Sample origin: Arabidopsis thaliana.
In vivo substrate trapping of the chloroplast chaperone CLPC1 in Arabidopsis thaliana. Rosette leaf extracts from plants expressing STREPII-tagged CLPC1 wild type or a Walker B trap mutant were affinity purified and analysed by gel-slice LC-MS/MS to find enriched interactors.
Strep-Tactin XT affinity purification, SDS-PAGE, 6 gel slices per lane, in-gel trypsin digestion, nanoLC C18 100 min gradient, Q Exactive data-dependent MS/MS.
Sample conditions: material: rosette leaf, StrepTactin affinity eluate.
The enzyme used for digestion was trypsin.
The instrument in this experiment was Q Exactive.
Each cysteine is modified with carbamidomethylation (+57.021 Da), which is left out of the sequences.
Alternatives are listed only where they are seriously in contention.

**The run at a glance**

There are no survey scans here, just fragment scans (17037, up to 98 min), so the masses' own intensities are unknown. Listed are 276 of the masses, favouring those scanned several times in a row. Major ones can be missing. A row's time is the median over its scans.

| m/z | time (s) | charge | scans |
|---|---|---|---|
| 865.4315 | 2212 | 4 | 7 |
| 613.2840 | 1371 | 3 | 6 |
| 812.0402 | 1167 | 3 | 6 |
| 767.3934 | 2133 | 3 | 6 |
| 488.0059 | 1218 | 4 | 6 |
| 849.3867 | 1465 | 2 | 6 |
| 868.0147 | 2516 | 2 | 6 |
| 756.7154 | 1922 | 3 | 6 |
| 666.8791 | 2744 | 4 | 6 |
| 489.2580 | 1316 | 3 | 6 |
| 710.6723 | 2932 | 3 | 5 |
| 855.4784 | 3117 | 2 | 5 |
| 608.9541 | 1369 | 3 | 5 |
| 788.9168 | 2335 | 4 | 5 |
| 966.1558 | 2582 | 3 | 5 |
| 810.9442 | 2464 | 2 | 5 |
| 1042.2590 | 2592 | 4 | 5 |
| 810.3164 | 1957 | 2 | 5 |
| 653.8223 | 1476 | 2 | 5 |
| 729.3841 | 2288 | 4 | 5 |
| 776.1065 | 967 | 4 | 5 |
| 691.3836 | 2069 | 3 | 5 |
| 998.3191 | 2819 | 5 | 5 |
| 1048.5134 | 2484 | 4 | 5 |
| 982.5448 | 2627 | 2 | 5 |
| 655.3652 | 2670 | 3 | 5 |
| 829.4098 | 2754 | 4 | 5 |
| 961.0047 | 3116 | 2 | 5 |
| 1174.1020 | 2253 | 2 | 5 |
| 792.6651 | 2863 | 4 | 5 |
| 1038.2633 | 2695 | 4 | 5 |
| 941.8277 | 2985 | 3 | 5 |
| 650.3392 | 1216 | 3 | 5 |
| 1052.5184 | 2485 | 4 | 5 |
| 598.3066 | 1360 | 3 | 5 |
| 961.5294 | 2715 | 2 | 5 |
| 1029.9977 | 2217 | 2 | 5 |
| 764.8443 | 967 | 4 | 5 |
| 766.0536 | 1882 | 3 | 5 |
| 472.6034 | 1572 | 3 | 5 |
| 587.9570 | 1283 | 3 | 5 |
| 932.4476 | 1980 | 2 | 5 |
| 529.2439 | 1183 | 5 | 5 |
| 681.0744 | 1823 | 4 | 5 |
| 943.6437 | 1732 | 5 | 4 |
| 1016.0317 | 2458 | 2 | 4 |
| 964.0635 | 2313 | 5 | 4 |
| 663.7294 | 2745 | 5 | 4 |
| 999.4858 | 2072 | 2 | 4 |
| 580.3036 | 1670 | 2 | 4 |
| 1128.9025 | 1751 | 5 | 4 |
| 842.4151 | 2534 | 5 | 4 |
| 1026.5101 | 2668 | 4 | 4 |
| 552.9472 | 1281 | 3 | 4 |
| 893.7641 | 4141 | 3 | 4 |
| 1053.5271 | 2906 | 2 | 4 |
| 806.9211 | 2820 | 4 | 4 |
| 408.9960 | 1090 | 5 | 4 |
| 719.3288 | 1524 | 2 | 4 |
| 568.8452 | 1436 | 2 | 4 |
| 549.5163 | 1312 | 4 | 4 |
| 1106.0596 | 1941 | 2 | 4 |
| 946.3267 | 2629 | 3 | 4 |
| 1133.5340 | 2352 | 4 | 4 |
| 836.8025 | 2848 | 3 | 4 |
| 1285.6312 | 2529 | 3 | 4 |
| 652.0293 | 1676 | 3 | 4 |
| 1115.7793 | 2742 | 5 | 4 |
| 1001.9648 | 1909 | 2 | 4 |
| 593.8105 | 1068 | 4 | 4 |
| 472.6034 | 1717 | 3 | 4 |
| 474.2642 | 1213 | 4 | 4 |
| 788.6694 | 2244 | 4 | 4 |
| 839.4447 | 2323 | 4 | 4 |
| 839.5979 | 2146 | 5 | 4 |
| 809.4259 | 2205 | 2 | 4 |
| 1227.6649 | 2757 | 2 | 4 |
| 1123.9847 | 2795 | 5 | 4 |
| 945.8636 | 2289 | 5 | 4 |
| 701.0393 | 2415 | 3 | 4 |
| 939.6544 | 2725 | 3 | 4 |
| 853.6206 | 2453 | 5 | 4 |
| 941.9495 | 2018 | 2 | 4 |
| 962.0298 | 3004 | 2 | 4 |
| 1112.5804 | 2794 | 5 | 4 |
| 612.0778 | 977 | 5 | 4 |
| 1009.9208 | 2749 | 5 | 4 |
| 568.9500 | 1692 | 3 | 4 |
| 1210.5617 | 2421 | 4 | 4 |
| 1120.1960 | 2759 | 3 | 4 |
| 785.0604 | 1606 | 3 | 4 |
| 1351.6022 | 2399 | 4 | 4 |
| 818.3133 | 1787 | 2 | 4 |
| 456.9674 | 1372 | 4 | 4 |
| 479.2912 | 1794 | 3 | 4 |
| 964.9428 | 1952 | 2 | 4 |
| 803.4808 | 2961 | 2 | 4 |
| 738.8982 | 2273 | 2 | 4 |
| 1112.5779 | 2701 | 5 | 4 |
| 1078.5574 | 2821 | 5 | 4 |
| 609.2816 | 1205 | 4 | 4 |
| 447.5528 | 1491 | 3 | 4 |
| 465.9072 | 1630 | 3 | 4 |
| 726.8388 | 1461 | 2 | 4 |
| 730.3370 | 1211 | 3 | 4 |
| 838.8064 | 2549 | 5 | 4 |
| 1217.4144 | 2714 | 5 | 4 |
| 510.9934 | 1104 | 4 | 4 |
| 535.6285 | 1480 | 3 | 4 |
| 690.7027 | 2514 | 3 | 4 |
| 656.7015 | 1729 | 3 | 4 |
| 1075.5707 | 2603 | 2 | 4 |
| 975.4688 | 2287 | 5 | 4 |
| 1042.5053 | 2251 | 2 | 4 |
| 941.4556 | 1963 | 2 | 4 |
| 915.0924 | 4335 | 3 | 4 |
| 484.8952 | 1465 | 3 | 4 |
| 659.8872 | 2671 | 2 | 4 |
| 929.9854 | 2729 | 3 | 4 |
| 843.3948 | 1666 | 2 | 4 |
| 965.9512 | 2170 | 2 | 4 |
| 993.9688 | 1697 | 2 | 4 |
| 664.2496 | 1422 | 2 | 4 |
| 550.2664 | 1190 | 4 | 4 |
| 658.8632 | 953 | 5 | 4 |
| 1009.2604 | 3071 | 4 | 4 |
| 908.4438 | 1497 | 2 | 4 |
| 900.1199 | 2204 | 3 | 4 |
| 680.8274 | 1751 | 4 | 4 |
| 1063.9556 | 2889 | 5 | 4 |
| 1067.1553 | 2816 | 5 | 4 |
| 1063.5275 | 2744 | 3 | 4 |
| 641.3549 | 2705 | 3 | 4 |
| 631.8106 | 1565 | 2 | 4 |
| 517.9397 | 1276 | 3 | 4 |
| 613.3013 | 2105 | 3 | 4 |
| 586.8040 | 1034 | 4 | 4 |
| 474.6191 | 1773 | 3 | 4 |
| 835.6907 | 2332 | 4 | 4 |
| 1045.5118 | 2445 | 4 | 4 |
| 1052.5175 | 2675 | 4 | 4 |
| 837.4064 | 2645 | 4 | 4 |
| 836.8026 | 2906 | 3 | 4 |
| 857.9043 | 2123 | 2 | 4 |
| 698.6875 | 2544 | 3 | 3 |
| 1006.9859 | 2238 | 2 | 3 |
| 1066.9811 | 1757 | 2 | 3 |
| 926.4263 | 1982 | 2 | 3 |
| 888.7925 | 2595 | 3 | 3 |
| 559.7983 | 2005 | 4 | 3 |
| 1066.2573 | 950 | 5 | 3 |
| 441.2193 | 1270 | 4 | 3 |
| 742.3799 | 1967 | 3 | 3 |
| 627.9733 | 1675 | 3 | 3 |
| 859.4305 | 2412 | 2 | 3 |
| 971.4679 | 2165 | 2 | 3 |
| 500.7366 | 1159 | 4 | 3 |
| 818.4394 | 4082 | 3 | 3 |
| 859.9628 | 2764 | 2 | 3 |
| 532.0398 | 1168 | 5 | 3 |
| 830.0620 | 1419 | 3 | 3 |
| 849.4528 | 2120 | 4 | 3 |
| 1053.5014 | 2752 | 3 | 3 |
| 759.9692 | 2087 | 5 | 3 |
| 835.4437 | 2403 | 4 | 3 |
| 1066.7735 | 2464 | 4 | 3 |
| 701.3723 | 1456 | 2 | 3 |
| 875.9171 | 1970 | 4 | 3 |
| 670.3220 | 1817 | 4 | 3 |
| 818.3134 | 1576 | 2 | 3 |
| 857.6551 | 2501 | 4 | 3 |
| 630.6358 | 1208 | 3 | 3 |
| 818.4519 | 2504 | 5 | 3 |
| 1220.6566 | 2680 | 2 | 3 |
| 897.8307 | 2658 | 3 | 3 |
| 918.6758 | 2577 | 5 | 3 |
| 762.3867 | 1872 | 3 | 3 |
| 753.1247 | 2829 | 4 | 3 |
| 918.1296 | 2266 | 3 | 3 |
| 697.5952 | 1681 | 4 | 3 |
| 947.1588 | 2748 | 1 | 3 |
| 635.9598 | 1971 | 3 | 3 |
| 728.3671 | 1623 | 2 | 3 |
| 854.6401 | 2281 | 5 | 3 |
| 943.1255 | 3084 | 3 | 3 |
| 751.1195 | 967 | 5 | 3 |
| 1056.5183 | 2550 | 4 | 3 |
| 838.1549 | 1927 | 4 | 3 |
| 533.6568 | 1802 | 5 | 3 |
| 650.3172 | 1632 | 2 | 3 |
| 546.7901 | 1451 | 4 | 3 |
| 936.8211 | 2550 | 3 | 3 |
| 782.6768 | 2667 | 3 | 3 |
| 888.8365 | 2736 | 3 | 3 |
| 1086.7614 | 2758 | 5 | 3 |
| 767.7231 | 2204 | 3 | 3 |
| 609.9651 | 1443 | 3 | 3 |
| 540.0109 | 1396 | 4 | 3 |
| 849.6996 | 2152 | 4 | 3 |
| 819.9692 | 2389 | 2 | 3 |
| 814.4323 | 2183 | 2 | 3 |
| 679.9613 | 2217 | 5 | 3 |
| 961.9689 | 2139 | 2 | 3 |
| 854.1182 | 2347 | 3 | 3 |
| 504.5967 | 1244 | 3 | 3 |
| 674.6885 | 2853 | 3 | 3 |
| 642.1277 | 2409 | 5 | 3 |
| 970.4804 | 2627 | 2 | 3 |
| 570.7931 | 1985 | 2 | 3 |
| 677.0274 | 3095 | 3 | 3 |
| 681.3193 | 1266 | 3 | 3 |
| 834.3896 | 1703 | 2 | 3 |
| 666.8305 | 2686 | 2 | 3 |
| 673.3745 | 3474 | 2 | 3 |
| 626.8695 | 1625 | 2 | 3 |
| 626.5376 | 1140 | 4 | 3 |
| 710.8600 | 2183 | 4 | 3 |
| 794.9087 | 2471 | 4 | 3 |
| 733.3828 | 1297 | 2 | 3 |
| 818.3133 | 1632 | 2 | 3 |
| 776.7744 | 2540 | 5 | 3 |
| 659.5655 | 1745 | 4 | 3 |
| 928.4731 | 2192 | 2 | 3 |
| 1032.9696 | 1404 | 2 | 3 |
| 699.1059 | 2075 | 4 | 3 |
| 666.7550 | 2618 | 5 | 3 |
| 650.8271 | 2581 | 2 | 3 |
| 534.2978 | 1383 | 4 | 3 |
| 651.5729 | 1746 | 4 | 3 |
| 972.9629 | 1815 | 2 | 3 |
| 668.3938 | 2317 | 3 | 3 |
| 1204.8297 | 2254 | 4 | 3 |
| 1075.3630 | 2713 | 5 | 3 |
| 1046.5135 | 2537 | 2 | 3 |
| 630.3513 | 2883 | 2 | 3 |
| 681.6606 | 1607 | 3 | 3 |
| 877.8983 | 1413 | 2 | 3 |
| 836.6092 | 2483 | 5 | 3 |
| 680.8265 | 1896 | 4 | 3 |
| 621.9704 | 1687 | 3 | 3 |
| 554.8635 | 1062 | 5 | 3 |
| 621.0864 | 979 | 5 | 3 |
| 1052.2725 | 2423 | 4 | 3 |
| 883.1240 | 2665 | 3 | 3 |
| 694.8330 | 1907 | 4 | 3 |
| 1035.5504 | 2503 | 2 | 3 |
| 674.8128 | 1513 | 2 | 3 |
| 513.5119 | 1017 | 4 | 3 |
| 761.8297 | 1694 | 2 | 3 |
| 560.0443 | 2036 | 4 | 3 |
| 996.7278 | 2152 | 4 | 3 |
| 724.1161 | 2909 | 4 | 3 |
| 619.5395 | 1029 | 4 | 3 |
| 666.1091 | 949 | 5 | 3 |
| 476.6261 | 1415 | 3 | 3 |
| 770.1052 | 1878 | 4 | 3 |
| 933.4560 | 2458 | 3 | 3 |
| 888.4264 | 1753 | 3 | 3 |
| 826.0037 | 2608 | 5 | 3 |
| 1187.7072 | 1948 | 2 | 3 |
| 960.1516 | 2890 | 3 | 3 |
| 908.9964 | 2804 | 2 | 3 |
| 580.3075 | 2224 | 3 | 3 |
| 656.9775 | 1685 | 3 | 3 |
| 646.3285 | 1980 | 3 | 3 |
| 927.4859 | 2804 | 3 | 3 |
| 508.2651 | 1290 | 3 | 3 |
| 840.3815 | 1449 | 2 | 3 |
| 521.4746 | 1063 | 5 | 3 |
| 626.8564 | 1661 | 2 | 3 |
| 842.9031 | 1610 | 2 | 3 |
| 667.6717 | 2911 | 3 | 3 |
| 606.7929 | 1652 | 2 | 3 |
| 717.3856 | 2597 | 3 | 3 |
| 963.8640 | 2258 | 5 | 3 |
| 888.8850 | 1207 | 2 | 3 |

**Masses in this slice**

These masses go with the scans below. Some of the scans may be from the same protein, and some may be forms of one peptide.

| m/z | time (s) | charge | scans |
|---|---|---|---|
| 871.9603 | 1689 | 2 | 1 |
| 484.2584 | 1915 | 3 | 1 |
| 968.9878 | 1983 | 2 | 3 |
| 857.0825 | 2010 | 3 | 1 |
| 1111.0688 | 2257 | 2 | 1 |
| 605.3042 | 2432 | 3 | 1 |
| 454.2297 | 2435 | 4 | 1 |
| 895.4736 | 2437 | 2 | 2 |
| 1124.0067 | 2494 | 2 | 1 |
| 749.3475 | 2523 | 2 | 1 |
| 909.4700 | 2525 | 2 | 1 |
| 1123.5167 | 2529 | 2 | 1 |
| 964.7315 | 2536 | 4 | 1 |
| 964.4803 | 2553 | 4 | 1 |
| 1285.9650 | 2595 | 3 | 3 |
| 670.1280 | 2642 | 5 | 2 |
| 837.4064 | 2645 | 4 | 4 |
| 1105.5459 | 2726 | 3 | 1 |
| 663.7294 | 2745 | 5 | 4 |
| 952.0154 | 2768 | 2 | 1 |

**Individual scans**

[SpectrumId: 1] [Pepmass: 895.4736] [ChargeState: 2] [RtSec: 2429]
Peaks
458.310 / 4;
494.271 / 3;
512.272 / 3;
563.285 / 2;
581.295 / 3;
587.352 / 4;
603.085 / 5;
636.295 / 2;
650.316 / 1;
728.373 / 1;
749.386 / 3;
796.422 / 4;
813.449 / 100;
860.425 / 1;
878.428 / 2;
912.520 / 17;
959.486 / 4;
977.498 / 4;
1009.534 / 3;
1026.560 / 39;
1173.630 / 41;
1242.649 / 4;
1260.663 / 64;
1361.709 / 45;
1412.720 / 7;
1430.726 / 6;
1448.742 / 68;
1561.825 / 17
Marked peaks: 813.449 [y(7)] | 1448.742 [y(13)] | 1260.663 [y(11)] | 1361.709 [y(12)] | 1173.630 [y(10)] | 1026.560 [y(9)] | 1561.825 [y(14)] | 912.520 [y(8)] | 1430.726 [y(13)-18] | 587.352 [y(5)] | 458.310 [y(4)] | 1242.649 [y(11)-18] | 959.486 [b(9)-18] | 977.498 [b(9)] | 796.422 [y(7)-17] | 1009.534 [y(9)-17] | 512.272 [b(5)-18] | 878.428 [b(8)] | 860.425 [b(8)-18]
Likeliest peptide: EVLSTSFNVPEELLGR 0.99

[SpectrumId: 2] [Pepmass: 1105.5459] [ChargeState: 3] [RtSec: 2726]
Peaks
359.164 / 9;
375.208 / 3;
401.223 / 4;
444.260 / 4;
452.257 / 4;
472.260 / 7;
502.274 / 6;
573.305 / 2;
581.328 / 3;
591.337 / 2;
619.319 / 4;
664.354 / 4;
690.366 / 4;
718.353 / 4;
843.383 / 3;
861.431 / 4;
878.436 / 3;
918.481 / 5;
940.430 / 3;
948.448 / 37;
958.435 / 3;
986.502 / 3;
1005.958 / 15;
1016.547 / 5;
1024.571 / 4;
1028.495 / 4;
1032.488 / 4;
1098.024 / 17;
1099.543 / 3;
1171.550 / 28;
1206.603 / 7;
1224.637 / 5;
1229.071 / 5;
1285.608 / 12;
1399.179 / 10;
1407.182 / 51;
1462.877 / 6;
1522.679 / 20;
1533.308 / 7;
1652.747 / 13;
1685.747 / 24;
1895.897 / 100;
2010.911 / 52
Marked peaks: 1895.897 [y(16)] | 2010.911 [y(17)] | 1407.182 [y(24)^2] | 948.448 [y(16)^2] | 1171.550 [y(20)^2] | 1685.747 [y(14)] | 1522.679 [y(13)] | 1098.024 [y(19)^2] | 1005.958 [y(17)^2] | 472.260 [internal PFNL] | 1206.603 [y(10)] | 502.274 [b(4)] | 401.223 [b(3)] | 690.366 [internal PFNLFA] | 452.257 [y(4)] | 718.353 [y(6)] | 1099.543 [prec-18^3] | 843.383 [y(14)^2]
Likeliest peptide: TLWTPFNLFAIDPIYSNDFGHFHEAHPK 0.90

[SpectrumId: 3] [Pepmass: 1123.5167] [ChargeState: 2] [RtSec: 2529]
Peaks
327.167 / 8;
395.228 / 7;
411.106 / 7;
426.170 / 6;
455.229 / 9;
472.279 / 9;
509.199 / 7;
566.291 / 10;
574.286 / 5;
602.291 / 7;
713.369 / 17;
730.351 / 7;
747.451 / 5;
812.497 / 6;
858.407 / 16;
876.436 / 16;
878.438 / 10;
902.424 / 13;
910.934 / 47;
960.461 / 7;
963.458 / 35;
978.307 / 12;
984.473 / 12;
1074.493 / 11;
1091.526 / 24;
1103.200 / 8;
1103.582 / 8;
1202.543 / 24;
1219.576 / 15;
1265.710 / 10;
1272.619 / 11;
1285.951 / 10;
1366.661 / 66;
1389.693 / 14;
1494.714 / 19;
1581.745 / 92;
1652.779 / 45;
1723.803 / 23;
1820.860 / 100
Marked peaks: 1820.860 [y(16)] | 1581.745 [y(13)] | 1366.661 [y(11)] | 910.934 [y(16)^2] | 1652.779 [y(14)] | 963.458 [y(8)] | 1091.526 [y(9)] | 1202.543 [y(10)-17] | 1723.803 [y(15)] | 1494.714 [y(12)] | 713.369 [y(6)] | 858.407 [y(7)-18] | 876.436 [y(7)] | 1219.576 [y(10)] | 902.424 [y(16)-17^2] | 984.473 [y(17)^2] | 1074.493 [y(9)-17] | 566.291 [y(5)] | 455.229 [internal PAASQ] | 327.167 [internal PAAS] | 395.228 [y(3)] | 426.170 [b(3)]
Likeliest peptide: DYFPAASQFQQSYFNGFTK 0.99

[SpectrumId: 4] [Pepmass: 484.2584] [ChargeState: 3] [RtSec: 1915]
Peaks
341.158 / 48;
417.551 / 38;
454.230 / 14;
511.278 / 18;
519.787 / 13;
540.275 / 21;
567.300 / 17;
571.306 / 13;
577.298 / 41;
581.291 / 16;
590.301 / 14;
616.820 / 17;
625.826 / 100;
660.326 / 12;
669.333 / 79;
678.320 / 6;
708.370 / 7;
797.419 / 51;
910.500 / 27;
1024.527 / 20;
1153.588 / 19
Marked peaks: 625.826 [y(11)^2] | 797.419 [y(7)] | 577.298 [y(10)^2] | 417.551 [y(11)^3] | 910.500 [y(8)] | 540.275 [y(5)] | 1153.588 [y(10)] | 511.278 [y(9)-17^2] | 616.820 [y(11)-18^2] | 454.230 [internal PDQI] | 519.787 [y(9)^2] | 660.326 [y(12)-18^2]
Likeliest peptide: ISPDQIKELAEHA 0.99

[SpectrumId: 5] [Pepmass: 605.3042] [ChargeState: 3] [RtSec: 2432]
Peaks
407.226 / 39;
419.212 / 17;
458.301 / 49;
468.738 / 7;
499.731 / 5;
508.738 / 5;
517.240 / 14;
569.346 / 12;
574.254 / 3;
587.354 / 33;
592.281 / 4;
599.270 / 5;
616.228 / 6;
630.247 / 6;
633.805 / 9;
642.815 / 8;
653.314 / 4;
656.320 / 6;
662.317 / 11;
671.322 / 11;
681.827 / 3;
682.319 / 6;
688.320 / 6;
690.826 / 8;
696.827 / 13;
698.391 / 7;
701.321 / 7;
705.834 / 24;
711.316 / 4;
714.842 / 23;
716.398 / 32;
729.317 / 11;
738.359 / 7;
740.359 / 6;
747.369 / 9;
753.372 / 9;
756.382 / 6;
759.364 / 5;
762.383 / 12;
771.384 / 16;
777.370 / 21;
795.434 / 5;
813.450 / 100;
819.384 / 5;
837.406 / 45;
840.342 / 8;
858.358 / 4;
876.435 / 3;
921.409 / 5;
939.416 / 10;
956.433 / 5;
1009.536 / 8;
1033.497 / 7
Marked peaks: 458.301 [y(4)] | 837.406 [y(7)] | 587.354 [y(5)] | 419.212 [y(7)^2] | 517.240 [y(9)-17^2] | 569.346 [y(5)-18] | 633.805 [y(11)-18^2] | 642.815 [y(11)^2] | 1033.497 [y(9)-17] | 468.738 [y(8)^2] | 740.359 [y(6)] | 819.384 [y(7)-18]
Likeliest peptide: EVLSTSFNVPEELLGR + an aluminium ion in place of three protons (+23.958 Da) (site open) 0.40; or something unlisted 0.60

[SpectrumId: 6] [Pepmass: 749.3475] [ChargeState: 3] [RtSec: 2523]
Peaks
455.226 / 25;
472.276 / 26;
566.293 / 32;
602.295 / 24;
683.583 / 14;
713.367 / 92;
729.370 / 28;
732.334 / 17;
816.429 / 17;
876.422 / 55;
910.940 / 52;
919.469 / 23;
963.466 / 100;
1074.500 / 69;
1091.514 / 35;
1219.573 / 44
Same neutral mass as scan 3, in a different charge state and at about the same time. Shared peaks include that scan's y(5), y(6), y(7), y(8), y(9), y(10) and y(16)^2.
Marked peaks: 963.466 [y(8)] | 713.367 [y(6)] | 1074.500 [y(9)-17] | 876.422 [y(7)] | 910.940 [y(16)^2] | 1219.573 [y(10)] | 1091.514 [y(9)] | 566.293 [y(5)] | 455.226 [internal PAASQ] | 602.295 [internal PAASQF]
Likeliest peptide: DYFPAASQFQQSYFNGFTK 0.90

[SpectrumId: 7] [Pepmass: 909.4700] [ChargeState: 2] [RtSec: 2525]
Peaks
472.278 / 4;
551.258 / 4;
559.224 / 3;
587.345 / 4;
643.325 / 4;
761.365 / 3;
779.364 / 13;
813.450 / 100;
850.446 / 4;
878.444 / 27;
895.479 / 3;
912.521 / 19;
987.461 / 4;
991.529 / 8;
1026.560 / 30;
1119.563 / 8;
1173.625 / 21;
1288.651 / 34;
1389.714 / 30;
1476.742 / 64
Compared with scan 1, the neutral mass is about 27.99 Da heavier. The peaks in common include scan 1's y(5), y(7), y(8), y(9) and y(10). Moved by the same mass: scan 1's y(11) to 1288.651, y(12) to 1389.714, y(13) to 1476.742.
Marked peaks: 813.450 [y(7)] | 1476.742 [y(13)] | 1288.651 [y(11)] | 1026.560 [y(9)] | 1389.714 [y(12)] | 1173.625 [y(10)] | 912.521 [y(8)] | 987.461 [b(9)-18] | 587.345 [y(5)] | 895.479 [y(8)-17]
Likeliest peptide: EVLSTS[+27.9949]FNVPEELLGR 0.85; or something unlisted 0.15

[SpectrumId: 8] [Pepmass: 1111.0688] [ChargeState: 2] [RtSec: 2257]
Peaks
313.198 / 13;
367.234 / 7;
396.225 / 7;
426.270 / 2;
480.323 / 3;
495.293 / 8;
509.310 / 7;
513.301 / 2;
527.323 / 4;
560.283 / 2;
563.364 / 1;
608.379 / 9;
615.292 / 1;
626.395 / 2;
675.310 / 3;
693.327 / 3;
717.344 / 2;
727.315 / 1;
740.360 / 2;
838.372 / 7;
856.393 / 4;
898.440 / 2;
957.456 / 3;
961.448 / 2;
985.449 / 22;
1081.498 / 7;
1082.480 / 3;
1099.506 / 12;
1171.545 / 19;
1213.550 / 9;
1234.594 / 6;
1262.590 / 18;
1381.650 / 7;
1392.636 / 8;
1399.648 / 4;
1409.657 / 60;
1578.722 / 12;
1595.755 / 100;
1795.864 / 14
Marked peaks: 1595.755 [y(14)] | 1171.545 [y(10)] | 1795.864 [y(16)] | 1578.722 [y(14)-17] | 608.379 [b(6)-18] | 509.310 [b(5)-18] | 1399.648 [y(12)] | 527.323 [b(5)] | 675.310 [internal PGNYKD] | 560.283 [internal PGNYK] | 740.360 [y(6)] | 626.395 [b(6)] | 898.440 [y(16)^2] | 426.270 [b(4)]
Likeliest peptide: LAQITVPVNNPGNYKDYFPA 0.90

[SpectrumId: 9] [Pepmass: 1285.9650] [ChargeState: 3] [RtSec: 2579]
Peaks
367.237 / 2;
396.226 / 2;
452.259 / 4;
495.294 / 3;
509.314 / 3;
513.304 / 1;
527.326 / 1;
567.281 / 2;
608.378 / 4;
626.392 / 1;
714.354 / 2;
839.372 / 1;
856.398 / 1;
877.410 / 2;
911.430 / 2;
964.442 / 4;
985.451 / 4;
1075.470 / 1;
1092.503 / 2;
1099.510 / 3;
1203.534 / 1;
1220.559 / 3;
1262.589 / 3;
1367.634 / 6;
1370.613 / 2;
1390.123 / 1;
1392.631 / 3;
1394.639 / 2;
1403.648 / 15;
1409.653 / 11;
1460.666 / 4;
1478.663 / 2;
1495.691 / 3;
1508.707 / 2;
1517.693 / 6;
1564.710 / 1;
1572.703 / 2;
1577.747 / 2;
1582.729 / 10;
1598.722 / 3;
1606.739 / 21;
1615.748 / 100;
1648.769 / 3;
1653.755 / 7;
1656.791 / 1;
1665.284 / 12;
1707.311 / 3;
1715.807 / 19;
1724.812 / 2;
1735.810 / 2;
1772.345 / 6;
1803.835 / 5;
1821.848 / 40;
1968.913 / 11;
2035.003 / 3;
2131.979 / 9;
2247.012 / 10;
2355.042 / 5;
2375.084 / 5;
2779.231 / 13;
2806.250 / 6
Relative to scan 8, this peptide measures about 1634.75 Da heavier. The peaks in common include that scan's b(5) and b(6). Moved by the same mass, divided by the ion's charge: scan 8's y(6) to 2375.084 (y(20) here), y(16)^2 to 1715.807 (y(30)^2 here).
Marked peaks: 1615.748 [y(28)^2] | 1821.848 [y(16)] | 1606.739 [y(28)-18^2] | 1715.807 [y(30)^2] | 1403.648 [y(24)^2] | 1665.284 [y(29)^2] | 1968.913 [y(17)] | 1582.729 [y(13)] | 2247.012 [y(19)] | 2131.979 [y(18)] | 1653.755 [y(14)] | 1517.693 [y(26)^2] | 1367.634 [y(11)] | 1772.345 [y(31)^2] | 2375.084 [y(20)] | 1803.835 [y(16)-18] | 1460.666 [y(25)^2] | 608.378 [b(6)-18] | 964.442 [y(8)] | 1220.559 [y(10)] | 1495.691 [y(12)] | 1707.311 [y(30)-17^2] | 509.314 [b(5)-18] | 1394.639 [y(24)-18^2] | 911.430 [y(16)^2] | 567.281 [y(5)] | 1724.812 [y(15)] | 877.410 [y(7)] | 1092.503 [y(9)] | 714.354 [y(6)] | 1478.663 [y(12)-17] | 527.326 [b(5)] | 1075.470 [y(9)-17] | 626.392 [b(6)] | 1564.710 [y(13)-18] | 1203.534 [y(10)-17] | 1656.791 [y(29)-17^2]
Likeliest peptide: LAQITVPVNNPGNYKDYFPAASQFQQSYFN[+0.9840]GFTK 0.98

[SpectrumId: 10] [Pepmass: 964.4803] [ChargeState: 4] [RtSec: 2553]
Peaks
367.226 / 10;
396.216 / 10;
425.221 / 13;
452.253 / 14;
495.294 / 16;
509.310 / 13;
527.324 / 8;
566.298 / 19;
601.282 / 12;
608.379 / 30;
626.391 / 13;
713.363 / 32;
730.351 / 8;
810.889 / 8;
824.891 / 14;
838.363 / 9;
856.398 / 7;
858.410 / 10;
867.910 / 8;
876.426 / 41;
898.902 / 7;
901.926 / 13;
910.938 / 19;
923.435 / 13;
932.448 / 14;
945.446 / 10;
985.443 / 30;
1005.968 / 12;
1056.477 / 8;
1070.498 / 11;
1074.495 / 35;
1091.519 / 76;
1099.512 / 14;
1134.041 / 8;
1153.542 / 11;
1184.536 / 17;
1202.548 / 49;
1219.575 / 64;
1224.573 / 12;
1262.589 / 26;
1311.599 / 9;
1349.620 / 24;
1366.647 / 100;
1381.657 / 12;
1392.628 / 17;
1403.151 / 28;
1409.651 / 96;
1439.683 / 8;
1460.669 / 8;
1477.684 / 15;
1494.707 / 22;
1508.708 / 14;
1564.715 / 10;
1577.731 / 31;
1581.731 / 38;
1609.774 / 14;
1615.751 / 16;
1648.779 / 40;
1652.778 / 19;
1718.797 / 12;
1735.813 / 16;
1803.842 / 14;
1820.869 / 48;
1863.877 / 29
Relative to scan 9, the neutral mass is about 0.98 Da lighter. The peaks in common include that scan's b(5) and b(6). Moved by the same mass: that scan's y(5) to 566.298, y(6) to 713.363, y(7) to 876.426, y(9) to 1091.519, y(10) to 1219.575.
Marked peaks: 1366.647 [y(11)] | 1091.519 [y(9)] | 1219.575 [y(10)] | 1202.548 [y(10)-17] | 1820.869 [y(16)] | 876.426 [y(7)] | 1581.731 [y(13)] | 1074.495 [y(9)-17] | 713.363 [y(6)] | 608.379 [b(6)-18] | 1403.151 [y(24)^2] | 1349.620 [y(11)-17] | 1494.707 [y(12)] | 566.298 [y(5)] | 910.938 [y(16)^2] | 1652.778 [y(14)] | 1477.684 [y(12)-17] | 452.253 [y(4)] | 1803.842 [y(16)-17] | 509.310 [b(5)-18] | 901.926 [y(16)-18^2] | 626.391 [b(6)] | 601.282 [y(10)-18^2] | 1564.715 [y(13)-17] | 858.410 [y(7)-18] | 945.446 [y(8)-18] | 527.324 [b(5)]
Likeliest peptide: LAQITVPVNNPGNYKDYFPAASQFQQSYFNGFTK 0.90

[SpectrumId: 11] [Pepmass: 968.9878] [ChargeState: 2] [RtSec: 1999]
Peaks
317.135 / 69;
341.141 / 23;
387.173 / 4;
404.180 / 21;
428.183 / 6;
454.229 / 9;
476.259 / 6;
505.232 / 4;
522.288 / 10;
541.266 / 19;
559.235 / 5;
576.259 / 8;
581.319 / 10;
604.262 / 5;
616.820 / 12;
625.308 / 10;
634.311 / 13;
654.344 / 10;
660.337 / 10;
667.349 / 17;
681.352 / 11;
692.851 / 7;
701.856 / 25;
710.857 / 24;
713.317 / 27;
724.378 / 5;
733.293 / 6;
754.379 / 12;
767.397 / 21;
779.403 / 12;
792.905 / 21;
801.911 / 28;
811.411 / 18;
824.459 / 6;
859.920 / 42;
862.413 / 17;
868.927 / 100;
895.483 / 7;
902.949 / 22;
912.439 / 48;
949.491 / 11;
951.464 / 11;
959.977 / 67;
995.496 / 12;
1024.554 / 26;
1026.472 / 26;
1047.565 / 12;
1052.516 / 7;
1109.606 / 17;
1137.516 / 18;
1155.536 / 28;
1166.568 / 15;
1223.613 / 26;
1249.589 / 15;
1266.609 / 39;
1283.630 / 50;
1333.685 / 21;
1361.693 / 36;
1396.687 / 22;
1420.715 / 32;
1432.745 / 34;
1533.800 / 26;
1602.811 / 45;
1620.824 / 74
Against scan 4, this peptide measures about 486.21 Da heavier. Shifted by that mass, divided by the ion's charge: scan 4's y(5) to 1026.472 (y(10) here), y(7) to 1283.630 (y(12) here), y(8) to 1396.687 (y(13) here), y(11)^2 to 868.927 (y(16)^2 here).
Marked peaks: 868.927 [y(16)^2] | 1620.824 [b(15)] | 959.977 [prec-18^2] | 1283.630 [y(12)] | 912.439 [y(17)^2] | 1602.811 [b(15)-18] | 859.920 [y(16)-18^2] | 1266.609 [y(12)-17] | 1361.693 [b(12)] | 1432.745 [b(13)] | 801.911 [b(15)-18^2] | 1155.536 [y(11)] | 713.317 [y(7)] | 1533.800 [b(14)] | 1024.554 [b(9)] | 1026.472 [y(10)] | 902.949 [b(17)^2] | 1396.687 [y(13)] | 404.180 [y(4)] | 767.397 [b(14)^2] | 541.266 [b(5)] | 1137.516 [y(11)-18] | 754.379 [y(14)-17^2] | 681.352 [b(12)^2] | 654.344 [b(6)] | 454.229 [internal PDQI] | 576.259 [y(6)] | 559.235 [y(6)-17] | 505.232 [y(5)]
Likeliest peptide: ISPDQIKELAEHATSPSN 0.99

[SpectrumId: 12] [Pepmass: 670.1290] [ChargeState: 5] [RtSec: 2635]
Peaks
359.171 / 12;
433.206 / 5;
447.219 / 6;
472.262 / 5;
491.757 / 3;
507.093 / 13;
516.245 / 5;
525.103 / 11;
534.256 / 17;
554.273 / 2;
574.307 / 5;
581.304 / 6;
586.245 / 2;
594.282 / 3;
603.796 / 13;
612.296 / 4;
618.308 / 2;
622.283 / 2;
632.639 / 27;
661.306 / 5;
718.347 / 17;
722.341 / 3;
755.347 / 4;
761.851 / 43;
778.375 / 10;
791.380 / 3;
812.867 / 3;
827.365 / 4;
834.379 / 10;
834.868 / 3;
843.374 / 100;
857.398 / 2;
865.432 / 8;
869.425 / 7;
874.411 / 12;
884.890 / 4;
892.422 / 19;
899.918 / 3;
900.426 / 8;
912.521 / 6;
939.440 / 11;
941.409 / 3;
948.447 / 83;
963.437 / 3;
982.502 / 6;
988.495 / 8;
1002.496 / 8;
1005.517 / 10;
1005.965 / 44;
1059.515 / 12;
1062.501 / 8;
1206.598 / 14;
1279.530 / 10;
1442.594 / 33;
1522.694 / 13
Relative to scan 2, the neutral mass is about 31.99 Da heavier. Shared peaks include that scan's y(10), y(13), y(14)^2, y(16)^2 and y(17)^2. Shifted by that mass: scan 2's b(3) to 433.206, b(4) to 534.256.
Marked peaks: 843.374 [y(14)^2] | 948.447 [y(16)^2] | 1005.965 [y(17)^2] | 761.851 [y(13)^2] | 632.639 [y(16)^3] | 892.422 [b(7)] | 534.256 [b(4)] | 1206.598 [y(10)] | 603.796 [y(10)^2] | 1522.694 [y(13)] | 359.171 [internal PFN] | 874.411 [b(7)-18] | 1059.515 [y(9)] | 939.440 [y(16)-18^2] | 1005.517 [b(8)] | 834.379 [y(14)-18^2] | 778.375 [b(6)] | 1002.496 [y(8)] | 1062.501 [y(18)^2] | 988.495 [b(8)-17] | 865.432 [y(7)] | 581.304 [y(5)] | 661.306 [y(11)^2] | 516.245 [b(4)-18] | 433.206 [b(3)] | 899.918 [y(15)^2] | 834.868 [y(14)-17^2]
Likeliest peptide: TLW[+31.9898]TPFNLFAIDPIYSNDFGHFHEAHPK 0.85; or something unlisted 0.15

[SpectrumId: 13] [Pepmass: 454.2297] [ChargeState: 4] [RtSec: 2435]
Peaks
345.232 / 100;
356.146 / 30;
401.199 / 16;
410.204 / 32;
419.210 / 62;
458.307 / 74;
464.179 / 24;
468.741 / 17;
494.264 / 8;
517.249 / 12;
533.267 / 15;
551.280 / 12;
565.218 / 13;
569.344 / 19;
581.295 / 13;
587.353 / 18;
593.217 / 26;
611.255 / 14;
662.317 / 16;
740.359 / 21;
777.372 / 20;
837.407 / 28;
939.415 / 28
Marked peaks: 458.307 [y(4)] | 419.210 [y(7)^2] | 410.204 [y(7)-18^2] | 837.407 [y(7)] | 740.359 [y(6)] | 569.344 [y(5)-18] | 587.353 [y(5)] | 468.741 [y(8)^2] | 517.249 [y(9)-17^2]
Likeliest peptide: EVLSTSFNVPEELLGR, carrying an aluminium ion in place of three protons (+23.958 Da) at an undetermined site 0.40; or something unlisted 0.60

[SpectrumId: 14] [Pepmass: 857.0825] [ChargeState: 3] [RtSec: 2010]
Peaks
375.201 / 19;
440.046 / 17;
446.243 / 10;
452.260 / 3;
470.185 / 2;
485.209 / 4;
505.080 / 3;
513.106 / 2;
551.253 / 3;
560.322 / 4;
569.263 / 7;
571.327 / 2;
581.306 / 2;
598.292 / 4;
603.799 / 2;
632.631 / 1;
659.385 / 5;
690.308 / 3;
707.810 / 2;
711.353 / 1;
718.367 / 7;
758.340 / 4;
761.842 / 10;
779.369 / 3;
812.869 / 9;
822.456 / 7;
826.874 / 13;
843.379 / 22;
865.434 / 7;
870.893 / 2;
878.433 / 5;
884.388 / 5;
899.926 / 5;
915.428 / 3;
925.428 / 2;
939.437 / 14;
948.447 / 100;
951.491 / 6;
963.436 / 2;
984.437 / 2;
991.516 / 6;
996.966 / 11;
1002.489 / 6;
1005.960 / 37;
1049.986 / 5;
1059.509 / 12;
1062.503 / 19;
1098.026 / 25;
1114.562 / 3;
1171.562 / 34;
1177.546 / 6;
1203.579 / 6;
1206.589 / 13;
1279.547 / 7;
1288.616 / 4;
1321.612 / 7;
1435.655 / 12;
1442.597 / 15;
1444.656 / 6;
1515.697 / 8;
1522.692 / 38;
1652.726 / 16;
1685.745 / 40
Compared with scan 2, this peptide measures about 745.39 Da lighter. Shared peaks include scan 2's y(10), y(13), y(14), y(14)^2, y(16)^2, y(17)^2, y(19)^2 and y(20)^2.
Marked peaks: 948.447 [y(16)^2] | 1685.745 [y(14)] | 1522.692 [y(13)] | 1005.960 [y(17)^2] | 1171.562 [y(20)^2] | 1098.026 [y(19)^2] | 843.379 [y(14)^2] | 1062.503 [y(18)^2] | 375.201 [b(3)] | 939.437 [y(16)-18^2] | 1206.589 [y(10)] | 1435.655 [y(12)] | 1059.509 [y(9)] | 996.966 [y(17)-18^2] | 446.243 [b(4)] | 761.842 [y(13)^2] | 718.367 [y(6)] | 1321.612 [y(11)] | 865.434 [y(7)] | 1002.489 [y(8)] | 899.926 [y(15)^2] | 452.260 [y(4)] | 690.308 [internal PIYSND] | 581.306 [y(5)] | 603.799 [y(10)^2]
Likeliest peptide: NLFAIDPIYSNDFGHFHEAHPK 0.99

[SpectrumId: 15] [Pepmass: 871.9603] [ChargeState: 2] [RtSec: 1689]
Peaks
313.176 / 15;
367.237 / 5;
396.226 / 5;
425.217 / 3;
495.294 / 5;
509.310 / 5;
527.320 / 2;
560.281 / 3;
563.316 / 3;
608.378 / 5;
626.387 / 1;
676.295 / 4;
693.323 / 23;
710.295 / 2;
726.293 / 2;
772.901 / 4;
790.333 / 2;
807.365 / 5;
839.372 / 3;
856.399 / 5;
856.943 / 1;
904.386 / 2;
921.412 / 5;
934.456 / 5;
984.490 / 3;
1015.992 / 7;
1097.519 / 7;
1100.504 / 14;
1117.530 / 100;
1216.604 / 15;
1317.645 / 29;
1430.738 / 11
Relative to scan 8, the neutral mass is about 478.22 Da lighter. Shared peaks include scan 8's b(5) and b(6). Moved by the same mass: scan 8's y(10) to 693.323 (y(6) here), y(12) to 921.412 (y(8) here), y(14) to 1117.530 (y(10) here), y(16) to 1317.645 (y(12) here).
Marked peaks: 1117.530 [y(10)] | 1317.645 [y(12)] | 693.323 [y(6)] | 1216.604 [y(11)] | 1100.504 [y(10)-17] | 1430.738 [y(13)] | 608.378 [b(6)-18] | 807.365 [y(7)] | 509.310 [b(5)-18] | 921.412 [y(8)] | 676.295 [y(6)-17] | 425.217 [internal PVNN] | 560.281 [internal PGNYK] | 527.320 [b(5)] | 904.386 [y(8)-17] | 790.333 [y(7)-17] | 626.387 [b(6)]
Likeliest peptide: LAQITVPVNNPGNYKD 0.90

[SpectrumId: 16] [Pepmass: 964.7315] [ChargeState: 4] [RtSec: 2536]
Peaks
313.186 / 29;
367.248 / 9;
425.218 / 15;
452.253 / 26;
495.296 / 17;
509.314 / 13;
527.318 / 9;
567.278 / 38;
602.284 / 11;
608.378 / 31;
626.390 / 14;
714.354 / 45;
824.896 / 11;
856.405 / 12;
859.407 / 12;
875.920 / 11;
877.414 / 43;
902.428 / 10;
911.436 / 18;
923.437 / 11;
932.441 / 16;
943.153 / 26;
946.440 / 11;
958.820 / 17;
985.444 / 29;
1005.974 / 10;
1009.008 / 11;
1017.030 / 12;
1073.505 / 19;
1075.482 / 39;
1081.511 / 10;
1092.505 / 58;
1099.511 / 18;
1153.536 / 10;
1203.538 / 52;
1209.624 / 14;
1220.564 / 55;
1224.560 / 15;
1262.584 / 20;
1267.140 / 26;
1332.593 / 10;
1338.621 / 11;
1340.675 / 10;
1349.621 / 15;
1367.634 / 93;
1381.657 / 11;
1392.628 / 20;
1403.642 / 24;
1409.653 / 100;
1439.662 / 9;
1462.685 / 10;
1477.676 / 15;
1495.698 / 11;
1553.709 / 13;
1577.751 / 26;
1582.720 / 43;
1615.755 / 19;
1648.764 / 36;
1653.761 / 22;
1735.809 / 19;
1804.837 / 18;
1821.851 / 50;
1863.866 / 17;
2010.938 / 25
Same neutral mass as scan 9, in a different charge state. Recurring here: scan 9's y(11), y(12), y(13), y(14), y(16), y(16)^2, y(24)^2 and y(28)^2.
Marked peaks: 1367.634 [y(11)] | 1092.505 [y(9)] | 1220.564 [y(10)] | 1203.538 [y(10)-17] | 1821.851 [y(16)] | 714.354 [y(6)] | 877.414 [y(7)] | 1582.720 [y(13)] | 1075.482 [y(9)-17] | 567.278 [y(5)] | 608.378 [b(6)-18] | 313.186 [b(3)] | 452.253 [y(4)] | 1403.642 [y(24)^2] | 1653.761 [y(14)] | 1615.755 [y(28)^2] | 911.436 [y(16)^2] | 1477.676 [y(12)-18] | 425.218 [internal PVNN] | 1349.621 [y(11)-18] | 626.390 [b(6)] | 509.314 [b(5)-18] | 859.407 [y(7)-18] | 1495.698 [y(12)] | 1009.008 [b(18)-18^2] | 946.440 [y(8)-18] | 902.428 [y(16)-18^2] | 527.318 [b(5)]
Likeliest peptide: LAQITVPVNNPGNYKDYFPAASQFQQSYFN[+0.9840]GFTK 0.90

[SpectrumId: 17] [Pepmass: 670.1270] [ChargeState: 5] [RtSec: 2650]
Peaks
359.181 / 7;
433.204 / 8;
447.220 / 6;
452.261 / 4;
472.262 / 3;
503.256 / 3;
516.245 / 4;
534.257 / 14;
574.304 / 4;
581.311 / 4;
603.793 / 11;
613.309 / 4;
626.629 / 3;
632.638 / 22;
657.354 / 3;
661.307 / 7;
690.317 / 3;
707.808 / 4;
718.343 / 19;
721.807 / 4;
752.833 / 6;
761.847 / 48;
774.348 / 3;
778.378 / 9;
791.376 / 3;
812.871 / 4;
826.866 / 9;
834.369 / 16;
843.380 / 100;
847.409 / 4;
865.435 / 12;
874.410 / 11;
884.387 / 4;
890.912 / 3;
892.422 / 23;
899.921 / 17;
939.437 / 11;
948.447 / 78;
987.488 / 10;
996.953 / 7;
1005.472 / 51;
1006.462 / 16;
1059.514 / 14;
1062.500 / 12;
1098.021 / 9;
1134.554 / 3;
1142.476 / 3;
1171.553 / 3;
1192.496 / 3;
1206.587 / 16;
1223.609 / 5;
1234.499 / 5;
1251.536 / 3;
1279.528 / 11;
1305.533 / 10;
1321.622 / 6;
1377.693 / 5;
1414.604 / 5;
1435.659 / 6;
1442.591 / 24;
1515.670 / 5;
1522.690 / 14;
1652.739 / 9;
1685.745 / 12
The same precursor as scan 12 and at about the same time. Recurring here: that scan's y(11)^2, y(13), y(13)^2, y(14)^2, y(15)^2, y(16)^2, y(16)^3 and y(18)^2.
Marked peaks: 843.380 [y(14)^2] | 948.447 [y(16)^2] | 761.847 [y(13)^2] | 892.422 [b(7)] | 632.638 [y(16)^3] | 899.921 [y(15)^2] | 834.369 [y(14)-18^2] | 1206.587 [y(10)] | 534.257 [b(4)] | 1059.514 [y(9)] | 1522.690 [y(13)] | 1685.745 [y(14)] | 1062.500 [y(18)^2] | 865.435 [y(7)] | 874.410 [b(7)-18] | 603.793 [y(10)^2] | 939.437 [y(16)-18^2] | 987.488 [b(8)-18] | 778.378 [b(6)] | 1098.021 [y(19)^2] | 433.204 [b(3)] | 996.953 [y(17)-18^2] | 661.307 [y(11)^2] | 1435.659 [y(12)] | 1321.622 [y(11)] | 752.833 [y(13)-18^2] | 1223.609 [b(10)] | 516.245 [b(4)-18] | 581.311 [y(5)] | 452.261 [y(4)] | 1171.553 [y(20)^2] | 1134.554 [b(9)-18] | 890.912 [y(15)-18^2]
Likeliest peptide: TLW[+31.9898]TPFNLFAIDPIYSNDFGHFHEAHPK 0.85; or something unlisted 0.15

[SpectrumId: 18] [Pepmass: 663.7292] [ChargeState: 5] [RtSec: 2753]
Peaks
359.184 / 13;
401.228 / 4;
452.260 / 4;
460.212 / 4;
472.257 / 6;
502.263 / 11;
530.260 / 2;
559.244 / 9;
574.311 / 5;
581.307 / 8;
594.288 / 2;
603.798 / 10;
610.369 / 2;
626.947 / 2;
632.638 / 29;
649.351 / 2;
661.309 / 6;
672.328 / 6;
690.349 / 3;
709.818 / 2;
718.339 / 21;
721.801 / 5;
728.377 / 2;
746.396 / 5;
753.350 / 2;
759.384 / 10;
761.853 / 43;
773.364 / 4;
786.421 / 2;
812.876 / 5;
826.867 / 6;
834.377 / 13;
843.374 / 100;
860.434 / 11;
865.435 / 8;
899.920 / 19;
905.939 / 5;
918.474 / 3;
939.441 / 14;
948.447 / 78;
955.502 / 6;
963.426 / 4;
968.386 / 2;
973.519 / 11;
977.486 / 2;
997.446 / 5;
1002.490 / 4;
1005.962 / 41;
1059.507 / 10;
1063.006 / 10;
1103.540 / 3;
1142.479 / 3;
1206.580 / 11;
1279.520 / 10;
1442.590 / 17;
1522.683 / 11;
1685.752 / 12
Same neutral mass as scan 2, at another charge and at about the same time. Shared peaks include scan 2's b(4), y(4), y(10), y(13), y(14), y(14)^2, y(16)^2 and y(17)^2.
Marked peaks: 843.374 [y(14)^2] | 948.447 [y(16)^2] | 761.853 [y(13)^2] | 1005.962 [y(17)^2] | 632.638 [y(16)^3] | 718.339 [y(12)^2] | 899.920 [y(15)^2] | 939.441 [y(16)-18^2] | 834.377 [y(14)-18^2] | 1685.752 [y(14)] | 1522.683 [y(13)] | 860.434 [b(7)] | 973.519 [b(8)] | 502.263 [b(4)] | 1206.580 [y(10)] | 1059.507 [y(9)] | 603.798 [y(10)^2] | 581.307 [y(5)] | 865.435 [y(7)] | 955.502 [b(8)-18] | 472.257 [internal PFNL] | 661.309 [y(11)^2] | 746.396 [b(6)] | 997.446 [y(17)-17^2] | 452.260 [y(4)] | 1002.490 [y(8)] | 1103.540 [b(9)-17] | 709.818 [y(12)-17^2] | 530.260 [y(9)^2] | 728.377 [b(6)-18]
Likeliest peptide: TLWTPFNLFAIDPIYSNDFGHFHEAHPK 0.99

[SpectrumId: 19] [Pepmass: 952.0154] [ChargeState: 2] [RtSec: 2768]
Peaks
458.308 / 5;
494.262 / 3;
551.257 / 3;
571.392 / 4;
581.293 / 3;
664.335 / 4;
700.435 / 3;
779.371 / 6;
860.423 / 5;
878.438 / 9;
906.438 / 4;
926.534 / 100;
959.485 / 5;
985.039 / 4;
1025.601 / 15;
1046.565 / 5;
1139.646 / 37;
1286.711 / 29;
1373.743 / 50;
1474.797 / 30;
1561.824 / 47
Compared with scan 1, the neutral mass is about 113.08 Da heavier. Moved by the same mass: scan 1's y(4) to 571.392 (y(5) here), y(5) to 700.435 (y(6) here), y(7) to 926.534 (y(8) here), y(8) to 1025.601 (y(9) here), y(9) to 1139.646 (y(10) here).
Marked peaks: 926.534 [y(8)] | 1373.743 [y(12)] | 1561.824 [y(14)] | 1139.646 [y(10)] | 1474.797 [y(13)] | 1286.711 [y(11)] | 1025.601 [y(9)] | 860.423 [b(8)-18] | 458.308 [y(4)] | 959.485 [b(9)-18] | 571.392 [y(5)] | 700.435 [y(6)]
Likeliest peptide: EVLSTSFNVPEELLGRL 0.99

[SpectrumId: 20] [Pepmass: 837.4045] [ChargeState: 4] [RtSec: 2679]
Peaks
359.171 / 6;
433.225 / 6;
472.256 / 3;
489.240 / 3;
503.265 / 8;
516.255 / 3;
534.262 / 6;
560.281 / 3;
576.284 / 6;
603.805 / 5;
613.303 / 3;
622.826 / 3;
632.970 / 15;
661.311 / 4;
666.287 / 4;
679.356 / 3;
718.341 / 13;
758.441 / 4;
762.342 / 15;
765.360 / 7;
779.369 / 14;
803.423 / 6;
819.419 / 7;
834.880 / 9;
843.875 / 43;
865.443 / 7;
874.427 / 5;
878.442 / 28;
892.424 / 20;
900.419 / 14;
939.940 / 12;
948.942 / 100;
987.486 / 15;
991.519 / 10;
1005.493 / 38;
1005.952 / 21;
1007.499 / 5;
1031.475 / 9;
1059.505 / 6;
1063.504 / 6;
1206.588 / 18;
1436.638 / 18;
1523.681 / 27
Marked peaks: 1005.493 [b(8)] | 1005.952 [y(17)^2] | 892.424 [b(7)] | 1206.588 [y(10)] | 987.486 [b(8)-18] | 718.341 [y(12)^2] | 939.940 [y(16)-17^2] | 834.880 [y(14)-17^2] | 865.443 [y(7)] | 1059.505 [y(9)] | 433.225 [y(7)^2] | 359.171 [internal PFN] | 534.262 [b(4)] | 874.427 [b(7)-18] | 603.805 [y(10)^2] | 661.311 [y(11)^2] | 516.255 [b(4)-18] | 613.303 [b(5)-18] | 472.256 [internal PFNL] | 489.240 [internal DPIY]
Likeliest peptide: TLW[+31.9898]TPFNLFAIDPIYSNDFGHFHEAHPK 0.35; or something unlisted 0.65

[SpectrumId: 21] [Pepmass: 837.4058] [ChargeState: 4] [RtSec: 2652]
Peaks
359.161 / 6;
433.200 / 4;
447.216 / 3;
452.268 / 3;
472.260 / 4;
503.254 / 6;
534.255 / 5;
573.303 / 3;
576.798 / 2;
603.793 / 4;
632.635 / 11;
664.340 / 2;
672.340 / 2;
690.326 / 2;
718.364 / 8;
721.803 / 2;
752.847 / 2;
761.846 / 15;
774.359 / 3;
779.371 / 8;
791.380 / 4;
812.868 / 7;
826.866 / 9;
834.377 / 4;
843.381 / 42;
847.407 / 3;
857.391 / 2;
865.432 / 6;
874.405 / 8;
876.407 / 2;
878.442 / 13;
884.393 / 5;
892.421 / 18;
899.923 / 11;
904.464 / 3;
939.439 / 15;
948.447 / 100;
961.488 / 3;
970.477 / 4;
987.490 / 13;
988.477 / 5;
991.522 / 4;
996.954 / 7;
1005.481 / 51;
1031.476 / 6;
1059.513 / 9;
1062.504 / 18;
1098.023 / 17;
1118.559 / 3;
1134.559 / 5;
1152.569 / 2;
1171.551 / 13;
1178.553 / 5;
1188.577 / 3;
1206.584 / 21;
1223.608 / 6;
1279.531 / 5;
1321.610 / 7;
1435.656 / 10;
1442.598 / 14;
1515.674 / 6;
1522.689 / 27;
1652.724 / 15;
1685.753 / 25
Same neutral mass as scan 17, in a different charge state and at about the same time. Recurring here: scan 17's y(14), y(14)^2, y(15)^2, y(16)^2, y(16)^3, y(18)^2, y(19)^2 and y(20)^2.
Marked peaks: 948.447 [y(16)^2] | 843.381 [y(14)^2] | 1522.689 [y(13)] | 1685.753 [y(14)] | 1206.584 [y(10)] | 892.421 [b(7)] | 1062.504 [y(18)^2] | 1098.023 [y(19)^2] | 939.439 [y(16)-18^2] | 761.846 [y(13)^2] | 987.490 [b(8)-18] | 1171.551 [y(20)^2] | 632.635 [y(16)^3] | 899.923 [y(15)^2] | 1435.656 [y(12)] | 1059.513 [y(9)] | 718.364 [y(6)] | 874.405 [b(7)-18] | 996.954 [y(17)-18^2] | 1321.610 [y(11)] | 1223.608 [b(10)] | 865.432 [y(7)] | 534.255 [b(4)] | 988.477 [b(8)-17] | 1134.559 [b(9)-18] | 834.377 [y(14)-18^2] | 603.793 [y(10)^2] | 1188.577 [y(10)-18] | 452.268 [y(4)] | 1152.569 [b(9)] | 752.847 [y(13)-18^2]
Likeliest peptide: TLW[+31.9898]TPFNLFAIDPIYSNDFGHFHEAHPK 0.85; or something unlisted 0.15

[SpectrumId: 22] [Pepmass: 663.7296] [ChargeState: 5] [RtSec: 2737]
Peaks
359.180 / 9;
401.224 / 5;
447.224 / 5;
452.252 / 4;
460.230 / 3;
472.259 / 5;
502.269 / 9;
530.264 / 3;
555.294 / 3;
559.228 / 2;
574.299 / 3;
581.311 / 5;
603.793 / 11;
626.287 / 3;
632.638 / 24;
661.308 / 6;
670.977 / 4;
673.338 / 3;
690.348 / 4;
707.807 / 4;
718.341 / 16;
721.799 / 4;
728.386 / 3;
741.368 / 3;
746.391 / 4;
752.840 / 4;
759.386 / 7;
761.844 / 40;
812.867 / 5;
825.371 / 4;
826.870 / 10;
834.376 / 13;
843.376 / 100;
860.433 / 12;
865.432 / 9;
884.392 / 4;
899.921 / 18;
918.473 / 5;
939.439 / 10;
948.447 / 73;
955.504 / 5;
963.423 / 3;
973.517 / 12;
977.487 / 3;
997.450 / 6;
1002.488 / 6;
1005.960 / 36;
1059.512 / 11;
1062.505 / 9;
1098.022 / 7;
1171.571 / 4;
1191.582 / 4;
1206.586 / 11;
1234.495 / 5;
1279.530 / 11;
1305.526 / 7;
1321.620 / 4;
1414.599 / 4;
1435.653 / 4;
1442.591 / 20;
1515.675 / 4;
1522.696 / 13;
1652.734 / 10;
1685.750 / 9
The same precursor as scan 18 and at about the same time. The peaks in common include that scan's y(13), y(13)^2, y(14), y(14)^2, y(15)^2, y(16)^2, y(16)^3 and y(17)^2.
Marked peaks: 843.376 [y(14)^2] | 948.447 [y(16)^2] | 761.844 [y(13)^2] | 1005.960 [y(17)^2] | 632.638 [y(16)^3] | 899.921 [y(15)^2] | 718.341 [y(12)^2] | 834.376 [y(14)-18^2] | 1522.696 [y(13)] | 973.517 [b(8)] | 860.433 [b(7)] | 1206.586 [y(10)] | 603.793 [y(10)^2] | 1059.512 [y(9)] | 939.439 [y(16)-18^2] | 865.432 [y(7)] | 1062.505 [y(18)^2] | 1685.750 [y(14)] | 502.269 [b(4)] | 1098.022 [y(19)^2] | 997.450 [y(17)-17^2] | 1002.488 [y(8)] | 661.308 [y(11)^2] | 581.311 [y(5)] | 955.504 [b(8)-18] | 472.259 [internal PFNL] | 447.224 [internal FAID] | 401.224 [b(3)] | 752.840 [y(13)-18^2] | 1321.620 [y(11)] | 1435.653 [y(12)] | 670.977 [y(17)^3] | 746.391 [b(6)] | 1171.571 [y(20)^2] | 530.264 [y(9)^2] | 728.386 [b(6)-18]
Likeliest peptide: TLWTPFNLFAIDPIYSNDFGHFHEAHPK 0.99

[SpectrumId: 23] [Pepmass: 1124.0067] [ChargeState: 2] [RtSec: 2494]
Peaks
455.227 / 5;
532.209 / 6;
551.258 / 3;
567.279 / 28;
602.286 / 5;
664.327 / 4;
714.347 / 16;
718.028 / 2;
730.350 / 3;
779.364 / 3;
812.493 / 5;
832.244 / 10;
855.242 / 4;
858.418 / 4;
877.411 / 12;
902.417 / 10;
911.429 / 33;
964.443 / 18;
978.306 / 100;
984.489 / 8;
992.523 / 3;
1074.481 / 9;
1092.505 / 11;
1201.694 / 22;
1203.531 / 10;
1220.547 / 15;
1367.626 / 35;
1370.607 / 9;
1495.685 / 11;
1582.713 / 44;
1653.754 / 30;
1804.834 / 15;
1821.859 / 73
Compared with scan 6, this peptide measures about 0.98 Da heavier. Shifted by that mass: that scan's y(5) to 567.279, y(6) to 714.347, y(7) to 877.411, y(8) to 964.443, y(9) to 1092.505.
Marked peaks: 1821.859 [y(16)] | 1582.713 [y(13)] | 1367.626 [y(11)] | 911.429 [y(16)^2] | 1653.754 [y(14)] | 567.279 [y(5)] | 964.443 [y(8)] | 714.347 [y(6)] | 1804.834 [y(16)-17] | 1220.547 [y(10)] | 877.411 [y(7)] | 1495.685 [y(12)] | 1092.505 [y(9)] | 902.417 [y(16)-18^2] | 1203.531 [y(10)-17] | 1074.481 [y(9)-18] | 1370.607 [b(12)] | 455.227 [internal PAASQ]
Likeliest peptide: DYFPAASQFQQSYFN[+0.9840]GFTK 0.90

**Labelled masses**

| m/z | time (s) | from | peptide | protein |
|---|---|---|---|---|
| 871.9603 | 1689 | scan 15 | LAQITVPVNNPGNYKD | PAP85 |
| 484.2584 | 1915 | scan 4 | ISPDQIKELAEHA | PAP85 |
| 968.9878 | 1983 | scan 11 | ISPDQIKELAEHATSPSN | PAP85 |
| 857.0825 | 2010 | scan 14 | NLFAIDPIYSNDFGHFHEAHPK | PAP85 |
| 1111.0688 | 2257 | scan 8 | LAQITVPVNNPGNYKDYFPA | PAP85 |
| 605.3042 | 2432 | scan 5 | EVLSTSFNVPEELLGR with an aluminium ion in place of three protons (+23.958 Da); the site is not settled (only a guess) | PAP85, if the peptide is right |
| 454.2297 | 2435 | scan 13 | EVLSTSFNVPEELLGR, carrying an aluminium ion in place of three protons (+23.958 Da) at an undetermined site (only a guess) | PAP85, if the peptide is right |
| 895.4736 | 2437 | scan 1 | EVLSTSFNVPEELLGR | PAP85 |
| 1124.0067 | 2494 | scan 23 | DYFPAASQFQQSYFN[+0.9840]GFTK | PAP85 |
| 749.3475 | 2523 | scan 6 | DYFPAASQFQQSYFNGFTK | PAP85 |
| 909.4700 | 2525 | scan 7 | EVLSTS[+27.9949]FNVPEELLGR | PAP85 |
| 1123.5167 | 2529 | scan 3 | DYFPAASQFQQSYFNGFTK | PAP85 |
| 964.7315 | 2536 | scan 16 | LAQITVPVNNPGNYKDYFPAASQFQQSYFN[+0.9840]GFTK | PAP85 |
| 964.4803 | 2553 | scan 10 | LAQITVPVNNPGNYKDYFPAASQFQQSYFNGFTK | PAP85 |
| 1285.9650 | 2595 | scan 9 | LAQITVPVNNPGNYKDYFPAASQFQQSYFN[+0.9840]GFTK | PAP85 |
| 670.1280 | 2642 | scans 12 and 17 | TLW[+31.9898]TPFNLFAIDPIYSNDFGHFHEAHPK | PAP85 |
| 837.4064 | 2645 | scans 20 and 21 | TLW[+31.9898]TPFNLFAIDPIYSNDFGHFHEAHPK | PAP85 |
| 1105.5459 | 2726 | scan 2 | TLWTPFNLFAIDPIYSNDFGHFHEAHPK | PAP85 |
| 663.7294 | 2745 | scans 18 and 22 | TLWTPFNLFAIDPIYSNDFGHFHEAHPK | PAP85 |
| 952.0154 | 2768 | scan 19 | EVLSTSFNVPEELLGRL | PAP85 |

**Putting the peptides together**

- Scans 1, 2, 3, 4, 6, 7, 8, 9, 10, 11, 12, 14, 15, 16, 17, 18, 19, 21, 22 and 23: 10 peptides of Vicilin-like seed storage protein At3g22640 (PAP85, Q9LUJ7). These scans cover residues 175-225, 240-257 and 273-300 of its 486 residues. Scans 5, 13 and 20 may belong here too.